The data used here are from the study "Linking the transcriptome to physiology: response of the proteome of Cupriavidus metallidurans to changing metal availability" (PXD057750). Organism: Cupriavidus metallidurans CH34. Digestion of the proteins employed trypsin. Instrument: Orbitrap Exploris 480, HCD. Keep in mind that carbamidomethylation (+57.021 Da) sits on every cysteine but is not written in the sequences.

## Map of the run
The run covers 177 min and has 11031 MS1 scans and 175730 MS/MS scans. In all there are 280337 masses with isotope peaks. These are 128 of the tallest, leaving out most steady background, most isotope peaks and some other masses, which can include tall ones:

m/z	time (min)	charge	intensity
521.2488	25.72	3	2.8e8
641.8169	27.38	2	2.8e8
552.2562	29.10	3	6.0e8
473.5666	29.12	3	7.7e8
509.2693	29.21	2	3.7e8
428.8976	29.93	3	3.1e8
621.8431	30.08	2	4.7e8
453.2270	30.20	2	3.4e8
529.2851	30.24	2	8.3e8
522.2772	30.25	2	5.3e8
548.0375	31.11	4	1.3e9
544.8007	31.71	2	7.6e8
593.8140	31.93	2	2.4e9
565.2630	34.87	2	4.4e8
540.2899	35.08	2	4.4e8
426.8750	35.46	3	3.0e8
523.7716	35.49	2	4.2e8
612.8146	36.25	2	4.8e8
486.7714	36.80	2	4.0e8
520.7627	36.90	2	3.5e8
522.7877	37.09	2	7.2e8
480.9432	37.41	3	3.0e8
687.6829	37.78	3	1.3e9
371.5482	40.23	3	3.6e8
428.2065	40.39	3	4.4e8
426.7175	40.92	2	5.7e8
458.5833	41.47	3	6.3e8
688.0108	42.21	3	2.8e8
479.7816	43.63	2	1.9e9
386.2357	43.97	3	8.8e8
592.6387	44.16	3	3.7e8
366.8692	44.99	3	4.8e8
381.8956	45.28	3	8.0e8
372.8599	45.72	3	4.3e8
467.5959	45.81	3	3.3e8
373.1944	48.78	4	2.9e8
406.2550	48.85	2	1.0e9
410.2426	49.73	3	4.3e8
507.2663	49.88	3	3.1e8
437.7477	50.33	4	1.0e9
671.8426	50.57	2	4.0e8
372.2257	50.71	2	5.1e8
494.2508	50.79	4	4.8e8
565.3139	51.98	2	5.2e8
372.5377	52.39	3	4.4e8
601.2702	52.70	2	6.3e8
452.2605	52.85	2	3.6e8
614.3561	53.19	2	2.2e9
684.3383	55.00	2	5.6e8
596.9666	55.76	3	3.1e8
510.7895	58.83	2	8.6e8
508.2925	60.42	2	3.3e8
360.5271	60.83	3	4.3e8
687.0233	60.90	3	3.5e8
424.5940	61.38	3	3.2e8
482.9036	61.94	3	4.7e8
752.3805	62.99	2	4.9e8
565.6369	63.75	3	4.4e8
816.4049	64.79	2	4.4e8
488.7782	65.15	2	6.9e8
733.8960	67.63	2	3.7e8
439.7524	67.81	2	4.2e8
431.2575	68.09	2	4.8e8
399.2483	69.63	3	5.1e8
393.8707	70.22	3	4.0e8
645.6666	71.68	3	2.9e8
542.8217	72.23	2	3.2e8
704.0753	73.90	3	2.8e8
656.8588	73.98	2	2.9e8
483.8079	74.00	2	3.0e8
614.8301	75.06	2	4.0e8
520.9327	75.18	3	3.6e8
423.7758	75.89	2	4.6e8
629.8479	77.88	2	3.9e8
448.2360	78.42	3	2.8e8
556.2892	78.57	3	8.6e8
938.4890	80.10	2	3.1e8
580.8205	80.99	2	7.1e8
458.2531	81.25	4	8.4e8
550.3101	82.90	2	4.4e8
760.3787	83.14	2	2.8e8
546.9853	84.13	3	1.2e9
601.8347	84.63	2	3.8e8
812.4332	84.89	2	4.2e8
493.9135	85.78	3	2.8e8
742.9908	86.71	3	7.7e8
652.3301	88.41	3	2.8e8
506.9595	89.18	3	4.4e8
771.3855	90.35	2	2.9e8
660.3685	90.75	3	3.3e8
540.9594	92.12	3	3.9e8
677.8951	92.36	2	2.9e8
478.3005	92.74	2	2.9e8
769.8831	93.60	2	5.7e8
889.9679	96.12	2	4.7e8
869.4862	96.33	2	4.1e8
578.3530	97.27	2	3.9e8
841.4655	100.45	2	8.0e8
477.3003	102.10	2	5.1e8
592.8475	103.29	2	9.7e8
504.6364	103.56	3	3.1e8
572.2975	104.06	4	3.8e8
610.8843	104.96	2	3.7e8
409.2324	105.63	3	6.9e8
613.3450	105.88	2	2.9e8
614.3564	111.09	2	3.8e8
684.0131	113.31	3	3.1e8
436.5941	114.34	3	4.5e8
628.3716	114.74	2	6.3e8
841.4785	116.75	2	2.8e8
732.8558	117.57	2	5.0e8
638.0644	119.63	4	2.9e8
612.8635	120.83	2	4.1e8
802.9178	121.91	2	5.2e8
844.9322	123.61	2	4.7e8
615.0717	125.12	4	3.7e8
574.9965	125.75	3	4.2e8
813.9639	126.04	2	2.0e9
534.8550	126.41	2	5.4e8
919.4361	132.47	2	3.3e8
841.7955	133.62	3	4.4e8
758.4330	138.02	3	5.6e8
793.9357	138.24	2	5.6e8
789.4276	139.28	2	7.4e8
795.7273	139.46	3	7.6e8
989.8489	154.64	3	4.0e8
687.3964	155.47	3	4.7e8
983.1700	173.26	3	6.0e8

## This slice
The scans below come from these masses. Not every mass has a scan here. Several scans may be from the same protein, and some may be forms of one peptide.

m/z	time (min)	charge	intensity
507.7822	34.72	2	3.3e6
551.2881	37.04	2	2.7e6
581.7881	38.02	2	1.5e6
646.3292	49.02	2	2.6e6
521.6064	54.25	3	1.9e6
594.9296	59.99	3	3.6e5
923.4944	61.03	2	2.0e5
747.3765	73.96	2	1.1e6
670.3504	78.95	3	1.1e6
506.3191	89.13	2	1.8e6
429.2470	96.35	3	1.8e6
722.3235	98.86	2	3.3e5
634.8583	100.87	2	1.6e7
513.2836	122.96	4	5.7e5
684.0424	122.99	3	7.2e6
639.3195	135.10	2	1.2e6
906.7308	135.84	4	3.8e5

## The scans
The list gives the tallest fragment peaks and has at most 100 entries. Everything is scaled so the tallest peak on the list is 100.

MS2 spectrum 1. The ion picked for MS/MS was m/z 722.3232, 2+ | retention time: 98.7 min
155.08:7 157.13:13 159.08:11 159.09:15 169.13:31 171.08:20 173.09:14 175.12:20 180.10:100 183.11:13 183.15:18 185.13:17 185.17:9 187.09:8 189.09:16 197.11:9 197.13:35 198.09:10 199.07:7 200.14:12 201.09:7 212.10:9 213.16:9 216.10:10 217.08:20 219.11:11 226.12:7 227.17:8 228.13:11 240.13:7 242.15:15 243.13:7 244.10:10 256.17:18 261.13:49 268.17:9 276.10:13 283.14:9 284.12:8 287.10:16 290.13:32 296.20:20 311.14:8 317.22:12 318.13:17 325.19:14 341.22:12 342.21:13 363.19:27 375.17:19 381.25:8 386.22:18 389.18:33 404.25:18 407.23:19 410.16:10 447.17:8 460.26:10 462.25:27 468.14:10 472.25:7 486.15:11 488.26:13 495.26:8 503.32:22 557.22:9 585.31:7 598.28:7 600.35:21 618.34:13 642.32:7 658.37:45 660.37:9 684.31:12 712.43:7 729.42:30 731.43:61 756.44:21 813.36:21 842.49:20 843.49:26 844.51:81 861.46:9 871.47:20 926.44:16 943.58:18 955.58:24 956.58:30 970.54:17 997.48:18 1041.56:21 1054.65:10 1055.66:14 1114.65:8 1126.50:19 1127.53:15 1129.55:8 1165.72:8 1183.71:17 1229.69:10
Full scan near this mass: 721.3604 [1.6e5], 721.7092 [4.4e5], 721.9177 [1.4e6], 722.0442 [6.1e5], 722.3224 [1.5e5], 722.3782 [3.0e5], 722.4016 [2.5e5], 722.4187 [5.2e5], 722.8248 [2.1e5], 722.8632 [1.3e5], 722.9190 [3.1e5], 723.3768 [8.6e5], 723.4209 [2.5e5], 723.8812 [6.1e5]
Peak labels:
y1	175.12
y5	684.31
y6	813.36
y7	926.44
y8	997.48
b2	318.13
b3	447.17
a2	290.13
imm(W)	159.09
First choice: MWEAIETYMNR (confidence 90%)
Probable co-eluting peptide: LM(+15.99)QVLLAPVVSEK, 2+, precursor 721.92. Ions: b2 261.13, y3 363.19, b3 389.18, y4 462.25, b4 488.26, y6 658.37, y7 729.42, y9 955.58, y10 1054.65

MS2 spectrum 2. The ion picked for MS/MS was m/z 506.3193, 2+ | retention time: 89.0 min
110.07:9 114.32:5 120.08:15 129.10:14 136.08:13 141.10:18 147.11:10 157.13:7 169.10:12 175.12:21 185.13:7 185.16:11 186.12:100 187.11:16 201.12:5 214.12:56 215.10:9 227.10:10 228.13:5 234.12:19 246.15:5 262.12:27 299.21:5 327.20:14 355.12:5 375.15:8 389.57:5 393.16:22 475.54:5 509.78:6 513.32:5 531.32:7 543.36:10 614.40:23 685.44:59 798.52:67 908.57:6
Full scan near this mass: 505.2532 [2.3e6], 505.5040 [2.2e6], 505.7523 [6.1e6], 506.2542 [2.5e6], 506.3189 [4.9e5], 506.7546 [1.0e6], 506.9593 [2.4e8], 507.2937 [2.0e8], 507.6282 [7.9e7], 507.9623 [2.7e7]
Peak labels:
y1	175.12
y2	246.15
y5	543.36
y6	614.40
y7	685.44
y8	798.52
b2	214.12
b3	327.20
a2	186.12
a3	299.21
internal IA-CO	157.13
internal IA	185.13
First choice: NVIAAALLAR (confidence 99%)

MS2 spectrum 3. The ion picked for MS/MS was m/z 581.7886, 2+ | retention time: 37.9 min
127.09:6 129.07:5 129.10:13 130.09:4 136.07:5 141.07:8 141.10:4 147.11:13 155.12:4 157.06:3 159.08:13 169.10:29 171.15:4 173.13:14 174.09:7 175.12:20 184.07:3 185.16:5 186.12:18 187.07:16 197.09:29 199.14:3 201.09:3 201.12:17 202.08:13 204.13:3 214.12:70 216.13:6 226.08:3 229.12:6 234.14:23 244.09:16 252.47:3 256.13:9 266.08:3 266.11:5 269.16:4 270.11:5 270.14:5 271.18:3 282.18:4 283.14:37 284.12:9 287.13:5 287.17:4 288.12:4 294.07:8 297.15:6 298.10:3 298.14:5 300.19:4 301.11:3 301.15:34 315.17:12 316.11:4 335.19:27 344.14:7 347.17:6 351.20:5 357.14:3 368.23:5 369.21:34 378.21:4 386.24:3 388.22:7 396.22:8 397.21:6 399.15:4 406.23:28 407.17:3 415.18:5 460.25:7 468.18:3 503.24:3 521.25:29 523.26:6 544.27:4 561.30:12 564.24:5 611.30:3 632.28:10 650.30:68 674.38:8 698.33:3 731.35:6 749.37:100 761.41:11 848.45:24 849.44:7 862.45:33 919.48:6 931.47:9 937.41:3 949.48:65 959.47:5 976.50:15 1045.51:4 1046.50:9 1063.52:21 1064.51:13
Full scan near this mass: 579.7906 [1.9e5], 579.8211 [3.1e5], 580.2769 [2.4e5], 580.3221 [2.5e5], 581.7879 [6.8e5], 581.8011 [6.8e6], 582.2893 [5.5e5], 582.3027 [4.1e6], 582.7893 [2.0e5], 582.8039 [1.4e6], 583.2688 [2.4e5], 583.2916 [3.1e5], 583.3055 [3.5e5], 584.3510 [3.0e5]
Peak labels:
y1	175.12
y3	347.17
y4	460.25
y5	561.30
y6	674.38
y7	761.41
y8	848.45
y9	919.48
y10	976.50
b2	187.07
b3	244.09
y5-NH3	544.27
y10-NH3	959.47
b3-H2O	226.08
a2	159.08
First choice: GEGASSLTLGDR (confidence 90%)

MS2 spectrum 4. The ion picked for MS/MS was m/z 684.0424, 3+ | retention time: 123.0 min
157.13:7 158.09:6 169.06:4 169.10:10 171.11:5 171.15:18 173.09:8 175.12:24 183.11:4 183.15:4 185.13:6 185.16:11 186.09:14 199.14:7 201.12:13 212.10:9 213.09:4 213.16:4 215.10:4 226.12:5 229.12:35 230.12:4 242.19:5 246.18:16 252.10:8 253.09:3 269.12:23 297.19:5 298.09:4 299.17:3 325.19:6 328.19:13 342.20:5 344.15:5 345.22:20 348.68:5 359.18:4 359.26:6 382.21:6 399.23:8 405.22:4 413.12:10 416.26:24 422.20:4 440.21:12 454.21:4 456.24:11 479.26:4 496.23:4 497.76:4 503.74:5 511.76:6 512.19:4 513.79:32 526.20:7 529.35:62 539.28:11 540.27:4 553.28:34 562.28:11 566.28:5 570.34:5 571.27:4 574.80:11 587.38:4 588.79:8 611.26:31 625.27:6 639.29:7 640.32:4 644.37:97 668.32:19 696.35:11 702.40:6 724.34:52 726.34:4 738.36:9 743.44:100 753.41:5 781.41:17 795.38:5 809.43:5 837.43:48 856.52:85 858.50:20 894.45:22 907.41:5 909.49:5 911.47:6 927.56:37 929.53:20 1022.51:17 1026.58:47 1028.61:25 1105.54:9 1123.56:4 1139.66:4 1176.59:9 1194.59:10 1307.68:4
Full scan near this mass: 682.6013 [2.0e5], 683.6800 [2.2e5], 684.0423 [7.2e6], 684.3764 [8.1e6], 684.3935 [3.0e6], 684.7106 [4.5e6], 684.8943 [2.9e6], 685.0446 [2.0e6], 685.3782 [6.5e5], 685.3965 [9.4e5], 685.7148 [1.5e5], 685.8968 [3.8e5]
Peak labels:
y1	175.12
y3	345.22
y4	416.26
y5	529.35
y6	644.37
y7	743.44
y8	856.52
y9	927.56
y10	1028.61
b2	199.14
b3	359.18
b4	496.23
b5	611.26
b6	724.34
b7	837.43
b8	894.45
b9	1022.51
b9++	511.76
b10	1123.56
b10++	562.28
b11	1194.59
b12	1307.68
y1-NH3	158.09
y4-NH3	399.23
b10-H2O	1105.54
b10-H2O++	553.28
b11-H2O	1176.59
b11-H2O++	588.79
a2	171.15
a6	696.35
a7	809.43
internal AL-CO	157.13
internal LG	171.11
internal TA	173.09
internal AL	185.13
internal LV-CO	185.16
internal GQ	186.09
internal QT-H2O	212.10
internal LV	213.16
internal VD	215.10
internal QT	230.12
internal HD	253.09
internal LGQ	299.17
internal CHD	413.12
internal HDIL	479.26
internal VCHD	512.19
First choice: VVCHDILGQTALVDLAGLR (confidence 99%)
Probable co-eluting peptide: LDLPAGVDVEIKV, 2+, precursor 684.39. Ions: b2 229.12, y2 246.18, b3 342.20, y3 359.26, y5 587.38, y6 702.40, b8 781.41, y9 929.53, y10 1026.58, y11 1139.66

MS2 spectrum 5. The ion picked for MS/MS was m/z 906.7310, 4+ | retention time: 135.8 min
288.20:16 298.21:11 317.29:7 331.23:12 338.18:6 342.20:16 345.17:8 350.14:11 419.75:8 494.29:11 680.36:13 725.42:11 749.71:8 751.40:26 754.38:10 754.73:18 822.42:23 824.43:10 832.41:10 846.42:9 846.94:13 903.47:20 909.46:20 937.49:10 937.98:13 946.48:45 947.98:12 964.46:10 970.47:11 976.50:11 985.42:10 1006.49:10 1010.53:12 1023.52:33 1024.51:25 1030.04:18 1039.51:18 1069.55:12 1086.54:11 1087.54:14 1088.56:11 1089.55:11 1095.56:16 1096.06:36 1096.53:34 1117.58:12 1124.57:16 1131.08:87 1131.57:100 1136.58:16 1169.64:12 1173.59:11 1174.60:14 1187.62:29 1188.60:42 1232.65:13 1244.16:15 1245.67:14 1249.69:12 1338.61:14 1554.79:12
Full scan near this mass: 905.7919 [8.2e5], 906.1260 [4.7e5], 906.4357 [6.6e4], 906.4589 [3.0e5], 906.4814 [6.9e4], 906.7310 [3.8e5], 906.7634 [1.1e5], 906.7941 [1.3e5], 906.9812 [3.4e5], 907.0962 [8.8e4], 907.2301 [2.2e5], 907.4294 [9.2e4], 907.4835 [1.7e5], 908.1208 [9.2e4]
Peak labels:
y3	331.23
y4	494.29
y6	680.36
y7	751.40
y8	822.42
y9	909.46
y10	1023.52
y11	1136.58
y12	1249.69
b3	345.17
b7	725.42
b8++	419.75
b10	1010.53
b11	1124.57
b15	1554.79
b16++	846.42
b18++	946.48
b21++	1095.56
b22++	1131.08
b22+++	754.38
b23++	1187.62
b24++	1244.16
y10-NH3	1006.49
y12-NH3	1232.65
b18-H2O++	937.49
b18-NH3++	937.98
b21-H2O++	1086.54
internal AIL	298.21
internal HLS	338.18
First choice: GMRPLAVLGDNITTDHLSPSNAILLNSAAGEYLAK picked at isotope +1 (confidence 99%)

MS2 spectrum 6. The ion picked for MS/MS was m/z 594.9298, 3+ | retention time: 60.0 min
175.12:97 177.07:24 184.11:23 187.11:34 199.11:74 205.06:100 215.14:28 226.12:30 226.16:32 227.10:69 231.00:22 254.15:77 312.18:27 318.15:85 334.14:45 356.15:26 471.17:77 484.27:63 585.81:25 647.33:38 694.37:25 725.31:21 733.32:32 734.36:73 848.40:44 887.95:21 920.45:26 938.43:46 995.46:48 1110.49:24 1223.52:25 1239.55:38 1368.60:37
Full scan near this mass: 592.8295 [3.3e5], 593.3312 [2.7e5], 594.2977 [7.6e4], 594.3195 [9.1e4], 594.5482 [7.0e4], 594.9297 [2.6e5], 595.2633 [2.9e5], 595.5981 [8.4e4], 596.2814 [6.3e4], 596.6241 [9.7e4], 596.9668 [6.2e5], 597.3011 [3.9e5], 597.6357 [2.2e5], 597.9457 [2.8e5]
Peak labels:
y1	175.12
y2	312.18
y4	484.27
y5	647.33
y6	734.36
y7	848.40
y8	995.46
y9	1110.49
y10	1239.55
y11	1368.60
y12++	733.32
b2	205.06
b3	318.15
b3-CH4SO	254.15
a2	177.07
internal PE-CO	199.11
internal PE	227.10
internal PEE	356.15
internal PEED	471.17
First choice: M(+15.99)GLPEEDFNSYATHR (confidence 99%)

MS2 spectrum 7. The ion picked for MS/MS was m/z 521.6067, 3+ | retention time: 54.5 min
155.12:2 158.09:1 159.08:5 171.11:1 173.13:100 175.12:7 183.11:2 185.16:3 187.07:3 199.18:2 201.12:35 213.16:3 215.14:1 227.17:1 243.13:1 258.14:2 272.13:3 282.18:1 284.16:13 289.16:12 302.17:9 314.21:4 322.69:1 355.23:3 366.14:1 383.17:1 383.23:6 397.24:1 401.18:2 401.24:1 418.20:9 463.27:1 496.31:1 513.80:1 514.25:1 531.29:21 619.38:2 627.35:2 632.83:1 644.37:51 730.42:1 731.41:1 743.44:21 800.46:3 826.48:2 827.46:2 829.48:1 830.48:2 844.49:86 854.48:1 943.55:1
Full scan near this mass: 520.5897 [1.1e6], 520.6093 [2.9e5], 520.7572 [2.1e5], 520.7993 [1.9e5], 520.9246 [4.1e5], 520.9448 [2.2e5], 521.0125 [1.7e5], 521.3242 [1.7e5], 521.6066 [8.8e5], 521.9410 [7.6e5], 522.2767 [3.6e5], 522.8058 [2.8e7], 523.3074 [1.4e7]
Peak labels:
y5	619.38
b2	187.07
a2	159.08
First choice: DALGTDADGKPVYLK (confidence 55%)

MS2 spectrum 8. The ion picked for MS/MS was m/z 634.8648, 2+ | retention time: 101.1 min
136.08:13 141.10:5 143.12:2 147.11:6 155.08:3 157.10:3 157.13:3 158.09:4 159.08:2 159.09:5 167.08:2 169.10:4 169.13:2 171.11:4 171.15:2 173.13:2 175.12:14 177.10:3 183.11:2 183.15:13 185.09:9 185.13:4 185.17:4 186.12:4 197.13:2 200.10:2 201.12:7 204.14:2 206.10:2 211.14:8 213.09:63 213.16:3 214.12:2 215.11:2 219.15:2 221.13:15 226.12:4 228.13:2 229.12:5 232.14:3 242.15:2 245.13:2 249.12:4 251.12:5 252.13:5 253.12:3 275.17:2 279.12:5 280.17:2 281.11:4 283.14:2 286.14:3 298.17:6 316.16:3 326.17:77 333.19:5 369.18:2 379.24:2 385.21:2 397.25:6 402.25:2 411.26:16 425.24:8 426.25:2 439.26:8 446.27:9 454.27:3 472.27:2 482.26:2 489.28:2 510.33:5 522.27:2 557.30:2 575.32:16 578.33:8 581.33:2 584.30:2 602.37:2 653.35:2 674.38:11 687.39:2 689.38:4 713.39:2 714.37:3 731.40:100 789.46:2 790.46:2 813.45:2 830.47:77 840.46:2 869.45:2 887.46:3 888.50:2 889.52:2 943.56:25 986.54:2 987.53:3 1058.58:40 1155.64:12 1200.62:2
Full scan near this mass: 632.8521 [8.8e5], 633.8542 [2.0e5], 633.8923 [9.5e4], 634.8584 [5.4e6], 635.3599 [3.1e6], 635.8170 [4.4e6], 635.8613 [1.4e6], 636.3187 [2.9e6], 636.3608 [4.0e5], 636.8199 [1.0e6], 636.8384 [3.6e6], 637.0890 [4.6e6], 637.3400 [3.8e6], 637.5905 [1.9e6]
Peak labels:
y1	175.12
y2	232.14
y3	333.19
y4	446.27
y5	575.32
y6	674.38
y7	731.40
y8	830.47
y9	943.56
y10	1058.58
y11	1155.64
y11++	578.33
b2	211.14
b3	326.17
b4	439.26
y1-NH3	158.09
y2-NH3	215.11
y3-NH3	316.16
y8-NH3	813.45
a2	183.15
a3	298.17
a4	411.26
internal VG	157.10
internal TG	159.08
internal PD-CO	185.09
internal IV-CO	185.17
internal DI-CO	201.12
internal PD	213.09
internal IV	213.16
internal DI	229.12
internal DIVG	385.21
internal PDIVG	482.26
internal PDIVGV	581.33
First choice: LPDIVGVELTGR (confidence 99%)

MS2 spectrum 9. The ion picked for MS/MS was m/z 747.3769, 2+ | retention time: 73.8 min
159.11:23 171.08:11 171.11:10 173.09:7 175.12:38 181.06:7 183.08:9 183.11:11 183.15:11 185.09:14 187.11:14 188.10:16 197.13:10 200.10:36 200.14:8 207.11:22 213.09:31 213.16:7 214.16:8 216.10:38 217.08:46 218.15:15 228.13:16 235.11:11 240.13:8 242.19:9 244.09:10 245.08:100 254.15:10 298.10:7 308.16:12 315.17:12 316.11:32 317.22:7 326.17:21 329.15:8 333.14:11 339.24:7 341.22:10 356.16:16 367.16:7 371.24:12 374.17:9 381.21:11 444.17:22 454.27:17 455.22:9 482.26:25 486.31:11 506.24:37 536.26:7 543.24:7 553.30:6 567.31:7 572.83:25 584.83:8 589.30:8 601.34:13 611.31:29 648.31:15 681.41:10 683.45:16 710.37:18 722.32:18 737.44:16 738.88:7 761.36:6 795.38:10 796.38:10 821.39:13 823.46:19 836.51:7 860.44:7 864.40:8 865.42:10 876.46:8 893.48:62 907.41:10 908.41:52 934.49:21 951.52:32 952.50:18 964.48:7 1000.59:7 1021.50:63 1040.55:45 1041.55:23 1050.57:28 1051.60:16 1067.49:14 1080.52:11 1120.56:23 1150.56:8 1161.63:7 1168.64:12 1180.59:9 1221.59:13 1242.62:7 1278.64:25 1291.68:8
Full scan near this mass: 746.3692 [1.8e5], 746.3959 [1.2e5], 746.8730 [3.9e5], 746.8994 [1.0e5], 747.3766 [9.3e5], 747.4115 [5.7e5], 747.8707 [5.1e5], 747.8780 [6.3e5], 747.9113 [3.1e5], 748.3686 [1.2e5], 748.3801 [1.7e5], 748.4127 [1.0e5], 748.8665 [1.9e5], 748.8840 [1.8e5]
Peak labels:
y2	218.15
y3	381.21
y4	482.26
y5	611.31
y6	710.37
y7	823.46
y8	951.52
y9	1050.57
b2	245.08
b3	316.11
b4	444.17
b5	543.24
y2-H2O	200.14
y8-NH3	934.49
y10-NH3	1161.63
b3-H2O	298.10
a2	217.08
internal EAQ	329.15
First choice: DEAQVQLVETYAK (confidence 99%)

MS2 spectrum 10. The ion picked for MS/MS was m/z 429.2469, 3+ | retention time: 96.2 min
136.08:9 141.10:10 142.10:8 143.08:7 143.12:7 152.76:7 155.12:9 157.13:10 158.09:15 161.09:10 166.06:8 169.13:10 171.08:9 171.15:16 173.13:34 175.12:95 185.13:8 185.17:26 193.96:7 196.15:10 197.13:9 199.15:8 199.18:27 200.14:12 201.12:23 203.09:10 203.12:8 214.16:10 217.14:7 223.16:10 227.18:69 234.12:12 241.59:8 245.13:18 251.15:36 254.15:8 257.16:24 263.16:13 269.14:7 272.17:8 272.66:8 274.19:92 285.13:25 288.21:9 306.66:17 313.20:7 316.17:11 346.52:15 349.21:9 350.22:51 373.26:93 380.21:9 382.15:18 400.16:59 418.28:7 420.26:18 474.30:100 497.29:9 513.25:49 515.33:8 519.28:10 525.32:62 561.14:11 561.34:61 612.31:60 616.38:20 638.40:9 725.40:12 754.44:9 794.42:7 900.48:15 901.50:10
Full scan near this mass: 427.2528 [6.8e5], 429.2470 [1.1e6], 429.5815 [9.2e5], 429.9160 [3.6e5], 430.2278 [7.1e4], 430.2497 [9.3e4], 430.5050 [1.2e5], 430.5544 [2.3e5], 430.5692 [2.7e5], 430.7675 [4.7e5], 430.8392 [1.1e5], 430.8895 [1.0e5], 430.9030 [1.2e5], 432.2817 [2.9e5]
Peak labels:
y1	175.12
y2	274.19
y3	373.26
y4	474.30
y5	561.34
b3	350.22
b4	497.29
b5	612.31
b5++	306.66
b6	725.40
y1-NH3	158.09
y2-NH3	257.16
y5-H2O++	272.17
b7-H2O	794.42
a2	185.17
internal VV-CO	171.15
internal LS-CO	173.13
internal VV	199.15
internal LS	201.12
internal LH-CO	223.16
internal LH	251.15
internal HF	285.13
internal HFD	400.16
internal LHFD	513.25
First choice: VLHFDLSTVVR (confidence 99%)

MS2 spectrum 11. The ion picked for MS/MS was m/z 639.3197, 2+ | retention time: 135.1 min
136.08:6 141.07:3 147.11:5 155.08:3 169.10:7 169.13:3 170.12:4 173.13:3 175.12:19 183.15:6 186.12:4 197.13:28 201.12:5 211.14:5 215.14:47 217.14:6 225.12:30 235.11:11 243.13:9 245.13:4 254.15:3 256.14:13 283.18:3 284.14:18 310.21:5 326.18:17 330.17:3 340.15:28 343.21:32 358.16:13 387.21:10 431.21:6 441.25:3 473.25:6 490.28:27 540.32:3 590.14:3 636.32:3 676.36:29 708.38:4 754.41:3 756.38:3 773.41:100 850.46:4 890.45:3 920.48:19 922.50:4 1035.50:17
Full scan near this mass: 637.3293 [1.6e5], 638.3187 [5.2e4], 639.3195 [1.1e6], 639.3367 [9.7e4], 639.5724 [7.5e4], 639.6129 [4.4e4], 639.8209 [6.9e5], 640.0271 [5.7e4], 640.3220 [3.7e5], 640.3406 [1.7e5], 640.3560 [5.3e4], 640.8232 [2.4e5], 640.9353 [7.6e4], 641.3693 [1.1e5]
Peak labels:
y1	175.12
y3	343.21
y4	490.28
y5	676.36
y6	773.41
y6++	387.21
y7	920.48
y8	1035.50
b2	243.13
b3	358.16
y3-NH3	326.18
y4-NH3	473.25
y6-NH3	756.38
b2-H2O	225.12
b3-H2O	340.15
a2	215.14
internal PA	169.10
internal FP	245.13
internal PW-CO	256.14
internal PW	284.14
internal FPW	431.21
First choice: ELDFPWFPAR (confidence 99%)

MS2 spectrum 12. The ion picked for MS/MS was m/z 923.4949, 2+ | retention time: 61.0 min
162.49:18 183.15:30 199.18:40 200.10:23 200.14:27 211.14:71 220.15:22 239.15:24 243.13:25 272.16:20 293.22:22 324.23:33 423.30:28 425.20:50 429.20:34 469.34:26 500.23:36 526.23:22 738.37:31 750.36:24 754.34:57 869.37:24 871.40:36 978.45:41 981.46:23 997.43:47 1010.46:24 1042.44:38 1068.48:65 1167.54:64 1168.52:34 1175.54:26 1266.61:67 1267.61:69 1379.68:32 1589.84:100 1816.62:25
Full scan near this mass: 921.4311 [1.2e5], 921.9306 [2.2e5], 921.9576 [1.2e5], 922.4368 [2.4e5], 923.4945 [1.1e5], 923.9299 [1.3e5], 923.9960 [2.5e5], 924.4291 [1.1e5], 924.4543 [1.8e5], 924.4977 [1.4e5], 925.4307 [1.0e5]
Peak labels:
y7	754.34
y8	869.37
y10	997.43
y11	1068.48
y12	1167.54
y13	1266.61
y14	1379.68
y16	1589.84
y11-NH3++	526.23
y15-NH3++	738.37
b2-H2O	239.15
internal AGA	200.10
internal PLI	324.23
internal PLIV	423.30
y13 M+1	1267.61
First choice: KQPLIVVAGADYGQGSSR (confidence 90%)

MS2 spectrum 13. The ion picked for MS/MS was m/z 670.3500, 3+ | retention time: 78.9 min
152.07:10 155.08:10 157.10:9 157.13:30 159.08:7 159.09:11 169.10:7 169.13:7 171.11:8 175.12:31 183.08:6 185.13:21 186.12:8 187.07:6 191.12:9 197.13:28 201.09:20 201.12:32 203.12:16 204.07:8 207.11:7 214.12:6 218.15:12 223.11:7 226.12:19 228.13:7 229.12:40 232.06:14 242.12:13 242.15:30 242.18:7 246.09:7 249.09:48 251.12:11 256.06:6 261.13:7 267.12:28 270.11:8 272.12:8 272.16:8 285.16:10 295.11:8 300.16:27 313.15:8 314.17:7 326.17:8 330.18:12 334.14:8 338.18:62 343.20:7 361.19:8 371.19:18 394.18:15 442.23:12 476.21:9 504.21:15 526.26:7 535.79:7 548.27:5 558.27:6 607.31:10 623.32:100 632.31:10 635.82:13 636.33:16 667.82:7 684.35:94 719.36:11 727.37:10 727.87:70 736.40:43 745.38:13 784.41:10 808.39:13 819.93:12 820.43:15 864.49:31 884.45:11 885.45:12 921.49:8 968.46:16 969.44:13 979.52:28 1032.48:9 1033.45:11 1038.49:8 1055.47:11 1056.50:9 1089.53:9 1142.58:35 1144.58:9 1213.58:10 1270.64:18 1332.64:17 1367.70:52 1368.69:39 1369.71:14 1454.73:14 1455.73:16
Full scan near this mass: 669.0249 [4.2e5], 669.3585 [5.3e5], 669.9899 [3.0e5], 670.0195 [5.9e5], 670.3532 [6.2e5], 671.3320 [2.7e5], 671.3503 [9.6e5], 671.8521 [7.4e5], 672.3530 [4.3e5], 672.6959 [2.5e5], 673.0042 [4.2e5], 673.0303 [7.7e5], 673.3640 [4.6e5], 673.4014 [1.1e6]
Peak labels:
y1	175.12
y4	526.26
y5	623.32
y6	736.40
y7	864.49
y8	979.52
y9	1142.58
y10++	607.31
y11	1270.64
y11++	635.82
y12	1367.70
y12++	684.35
y13	1454.73
y13++	727.87
y14++	784.41
y15++	819.93
y16++	884.45
b3	242.15
b4	371.19
b5	442.23
y13-NH3++	719.36
b14-NH3	1369.71
internal PGA	226.12
internal SPG	242.12
internal AIS	272.16
internal AVE	300.16
internal SPGA	313.15
internal EAI	314.17
internal PGAYD	504.21
y11++ M+1	636.33
y13 M+1	1455.73
First choice: AAVEAISPGAYDKLPYTSR (confidence 99%)

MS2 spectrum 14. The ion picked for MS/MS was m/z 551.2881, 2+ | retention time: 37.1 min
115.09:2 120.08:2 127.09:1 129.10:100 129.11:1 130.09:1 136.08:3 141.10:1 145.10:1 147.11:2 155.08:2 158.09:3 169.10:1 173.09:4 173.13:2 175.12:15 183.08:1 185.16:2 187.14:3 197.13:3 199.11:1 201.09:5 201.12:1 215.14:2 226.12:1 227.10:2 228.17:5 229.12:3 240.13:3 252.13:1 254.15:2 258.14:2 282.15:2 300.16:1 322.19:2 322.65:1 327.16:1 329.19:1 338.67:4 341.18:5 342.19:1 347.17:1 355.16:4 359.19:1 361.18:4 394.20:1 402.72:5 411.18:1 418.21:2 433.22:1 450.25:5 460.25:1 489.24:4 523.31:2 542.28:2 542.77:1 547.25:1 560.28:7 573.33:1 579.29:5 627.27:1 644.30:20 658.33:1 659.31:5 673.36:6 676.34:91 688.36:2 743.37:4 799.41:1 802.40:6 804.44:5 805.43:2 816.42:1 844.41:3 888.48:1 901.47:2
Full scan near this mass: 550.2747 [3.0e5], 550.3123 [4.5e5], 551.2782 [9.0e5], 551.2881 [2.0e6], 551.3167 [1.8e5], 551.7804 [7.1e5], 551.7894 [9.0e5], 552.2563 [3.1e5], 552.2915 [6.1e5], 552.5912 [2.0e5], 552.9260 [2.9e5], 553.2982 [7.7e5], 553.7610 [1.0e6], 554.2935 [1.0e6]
Peak labels:
y1	175.12
y2	322.19
y3	450.25
y4	579.29
y5	676.34
y5++	338.67
y6	804.44
y6++	402.72
y1-NH3	158.09
y3-NH3	433.22
y5-H2O	658.33
y5-NH3	659.31
y6-NH3++	394.20
precursor-H2O++	542.28
precursor-NH3++	542.77
internal PEQ	355.16
imm(F)	120.08
imm(R)	129.11
First choice: (-17.03)-QSVKPEQFR (confidence 99%)

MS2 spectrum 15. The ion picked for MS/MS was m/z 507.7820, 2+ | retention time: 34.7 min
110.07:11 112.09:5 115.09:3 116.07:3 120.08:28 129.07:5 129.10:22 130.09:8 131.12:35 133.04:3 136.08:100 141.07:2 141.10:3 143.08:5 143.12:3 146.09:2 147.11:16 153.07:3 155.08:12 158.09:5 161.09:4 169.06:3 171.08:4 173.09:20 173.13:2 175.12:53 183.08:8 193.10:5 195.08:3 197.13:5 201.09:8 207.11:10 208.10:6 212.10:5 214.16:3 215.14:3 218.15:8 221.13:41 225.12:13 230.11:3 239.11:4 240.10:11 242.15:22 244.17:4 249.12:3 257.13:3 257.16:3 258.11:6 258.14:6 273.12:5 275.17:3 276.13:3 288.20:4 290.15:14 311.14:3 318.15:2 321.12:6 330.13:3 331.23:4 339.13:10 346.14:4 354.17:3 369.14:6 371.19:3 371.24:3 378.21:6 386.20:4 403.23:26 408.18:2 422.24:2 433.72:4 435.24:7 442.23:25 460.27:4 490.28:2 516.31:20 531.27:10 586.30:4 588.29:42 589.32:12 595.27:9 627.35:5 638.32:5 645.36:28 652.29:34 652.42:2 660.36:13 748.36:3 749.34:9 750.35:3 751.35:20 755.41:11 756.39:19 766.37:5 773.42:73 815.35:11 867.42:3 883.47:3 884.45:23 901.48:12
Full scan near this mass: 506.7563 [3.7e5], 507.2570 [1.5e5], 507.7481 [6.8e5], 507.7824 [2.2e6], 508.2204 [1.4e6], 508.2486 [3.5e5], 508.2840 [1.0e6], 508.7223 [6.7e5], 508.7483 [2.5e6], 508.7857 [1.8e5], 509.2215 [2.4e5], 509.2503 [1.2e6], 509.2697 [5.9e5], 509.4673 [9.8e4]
Peak labels:
y1	175.12
y2	290.15
y3	403.23
y4	516.31
y5	645.36
y6	773.42
y7	901.48
b2	242.15
y1-NH3	158.09
y2-NH3	273.12
y3-NH3	386.20
y5-H2O	627.35
y6-H2O	755.41
y6-NH3	756.39
y6-H2O++	378.21
y7-H2O	883.47
y7-NH3	884.45
y7-H2O++	442.23
b2-NH3	225.12
a2	214.16
internal QEI	371.19
imm(R-NH3)	112.09
First choice: IQQEIIDR (confidence 99%)
Probable co-eluting peptide: EAYGCM(+15.99)IR, 2+, precursor 508.22. Ions: b2 201.09, y2 288.20, y3 435.24, y4 595.27, y5 652.29, y6 815.35

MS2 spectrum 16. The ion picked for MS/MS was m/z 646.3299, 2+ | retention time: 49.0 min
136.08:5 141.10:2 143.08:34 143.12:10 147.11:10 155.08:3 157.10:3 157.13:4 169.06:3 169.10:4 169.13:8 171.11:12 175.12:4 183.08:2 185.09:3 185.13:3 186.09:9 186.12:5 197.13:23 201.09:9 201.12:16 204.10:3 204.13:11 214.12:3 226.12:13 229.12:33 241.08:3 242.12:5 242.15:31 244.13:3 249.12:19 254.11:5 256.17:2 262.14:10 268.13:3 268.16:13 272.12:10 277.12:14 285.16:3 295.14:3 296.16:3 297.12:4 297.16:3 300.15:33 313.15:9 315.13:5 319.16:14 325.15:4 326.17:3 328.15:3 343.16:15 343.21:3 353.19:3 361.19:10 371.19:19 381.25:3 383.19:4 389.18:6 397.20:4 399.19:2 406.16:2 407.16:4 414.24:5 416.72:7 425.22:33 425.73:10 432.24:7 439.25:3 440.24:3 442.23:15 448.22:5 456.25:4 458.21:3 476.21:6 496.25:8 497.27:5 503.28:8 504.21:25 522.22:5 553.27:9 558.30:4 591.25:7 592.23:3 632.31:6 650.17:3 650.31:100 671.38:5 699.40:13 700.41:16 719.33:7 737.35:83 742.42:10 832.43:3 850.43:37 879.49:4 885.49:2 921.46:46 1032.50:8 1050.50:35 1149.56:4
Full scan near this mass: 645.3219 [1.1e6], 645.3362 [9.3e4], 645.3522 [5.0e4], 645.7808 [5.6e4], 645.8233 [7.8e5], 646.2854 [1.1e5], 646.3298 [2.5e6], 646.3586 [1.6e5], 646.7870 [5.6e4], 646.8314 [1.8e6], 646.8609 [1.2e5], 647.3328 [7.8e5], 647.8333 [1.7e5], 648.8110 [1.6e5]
Compared with scan 13, the neutral mass is about 717.38 Da lighter. Shared peaks include scan 13's b3, b4 and b5. Moved by the same mass: that scan's y7 to 147.11 (y1 here), y8 to 262.14 (y2 here), y11 to 553.27 (y5 here), y12 to 650.31 (y6 here), y13 to 737.35 (y7 here).
Peak labels:
y1	147.11
y2	262.14
y5	553.27
y6	650.31
y7	737.35
y8	850.43
y9	921.46
y10	1050.50
b2	143.08
b3	242.15
b4	371.19
b5	442.23
y2-H2O	244.13
y6-H2O	632.31
y7-H2O	719.33
y8-H2O++	416.72
y10-H2O	1032.50
b4-H2O	353.19
a5	414.24
internal AV-CO	143.12
internal PG	155.08
internal SP-CO	157.10
internal AI-CO	157.13
internal AV	171.11
internal EA-H2O	183.08
internal SP	185.09
internal AI	185.13
internal EA	201.09
internal IS	201.12
internal PGA	226.12
internal VE	229.12
internal AVE	300.15
internal SPGA	313.15
internal PGAY	389.18
internal GAYD	407.16
internal PGAYD	504.21
imm(Y)	136.08
First choice: AAVEAISPGAYDK (confidence 99%)

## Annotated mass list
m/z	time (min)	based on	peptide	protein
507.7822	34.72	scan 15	IQQEIIDR	acnA1
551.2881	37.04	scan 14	(-17.03)-QSVKPEQFR	acnA1
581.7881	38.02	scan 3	GEGASSLTLGDR	acnA1
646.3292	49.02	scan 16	AAVEAISPGAYDK	acnA1
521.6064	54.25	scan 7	DALGTDADGKPVYLK (uncertain)	acnA1, if the peptide is right
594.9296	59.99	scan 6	M(+15.99)GLPEEDFNSYATHR	acnA1
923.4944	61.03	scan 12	KQPLIVVAGADYGQGSSR	acnA1
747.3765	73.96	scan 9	DEAQVQLVETYAK	acnA1
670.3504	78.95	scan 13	AAVEAISPGAYDKLPYTSR	acnA1
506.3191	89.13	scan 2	NVIAAALLAR	acnA1
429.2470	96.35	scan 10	VLHFDLSTVVR	acnA1
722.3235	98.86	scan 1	MWEAIETYMNR	acnA1
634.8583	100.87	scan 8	LPDIVGVELTGR	acnA1
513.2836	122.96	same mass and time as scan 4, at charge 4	VVCHDILGQTALVDLAGLR	acnA1
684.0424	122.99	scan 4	VVCHDILGQTALVDLAGLR	acnA1
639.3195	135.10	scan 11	ELDFPWFPAR	acnA1
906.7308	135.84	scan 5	GMRPLAVLGDNITTDHLSPSNAILLNSAAGEYLAK picked at isotope +1	acnA1

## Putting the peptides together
- Scans 1, 2, 3, 4, 5, 6, 8, 9, 10, 11, 12, 13, 14, 15 and 16: 15 peptides of aconitate hydratase (acnA1, Q1LN08). These scans cover residues 21-39, 67-95, 234-245, 277-288, 321-333, 350-360, 414-423, 486-493, 571-579, 627-676 and 720-748 of its 865 residues. Scan 7 may belong here too.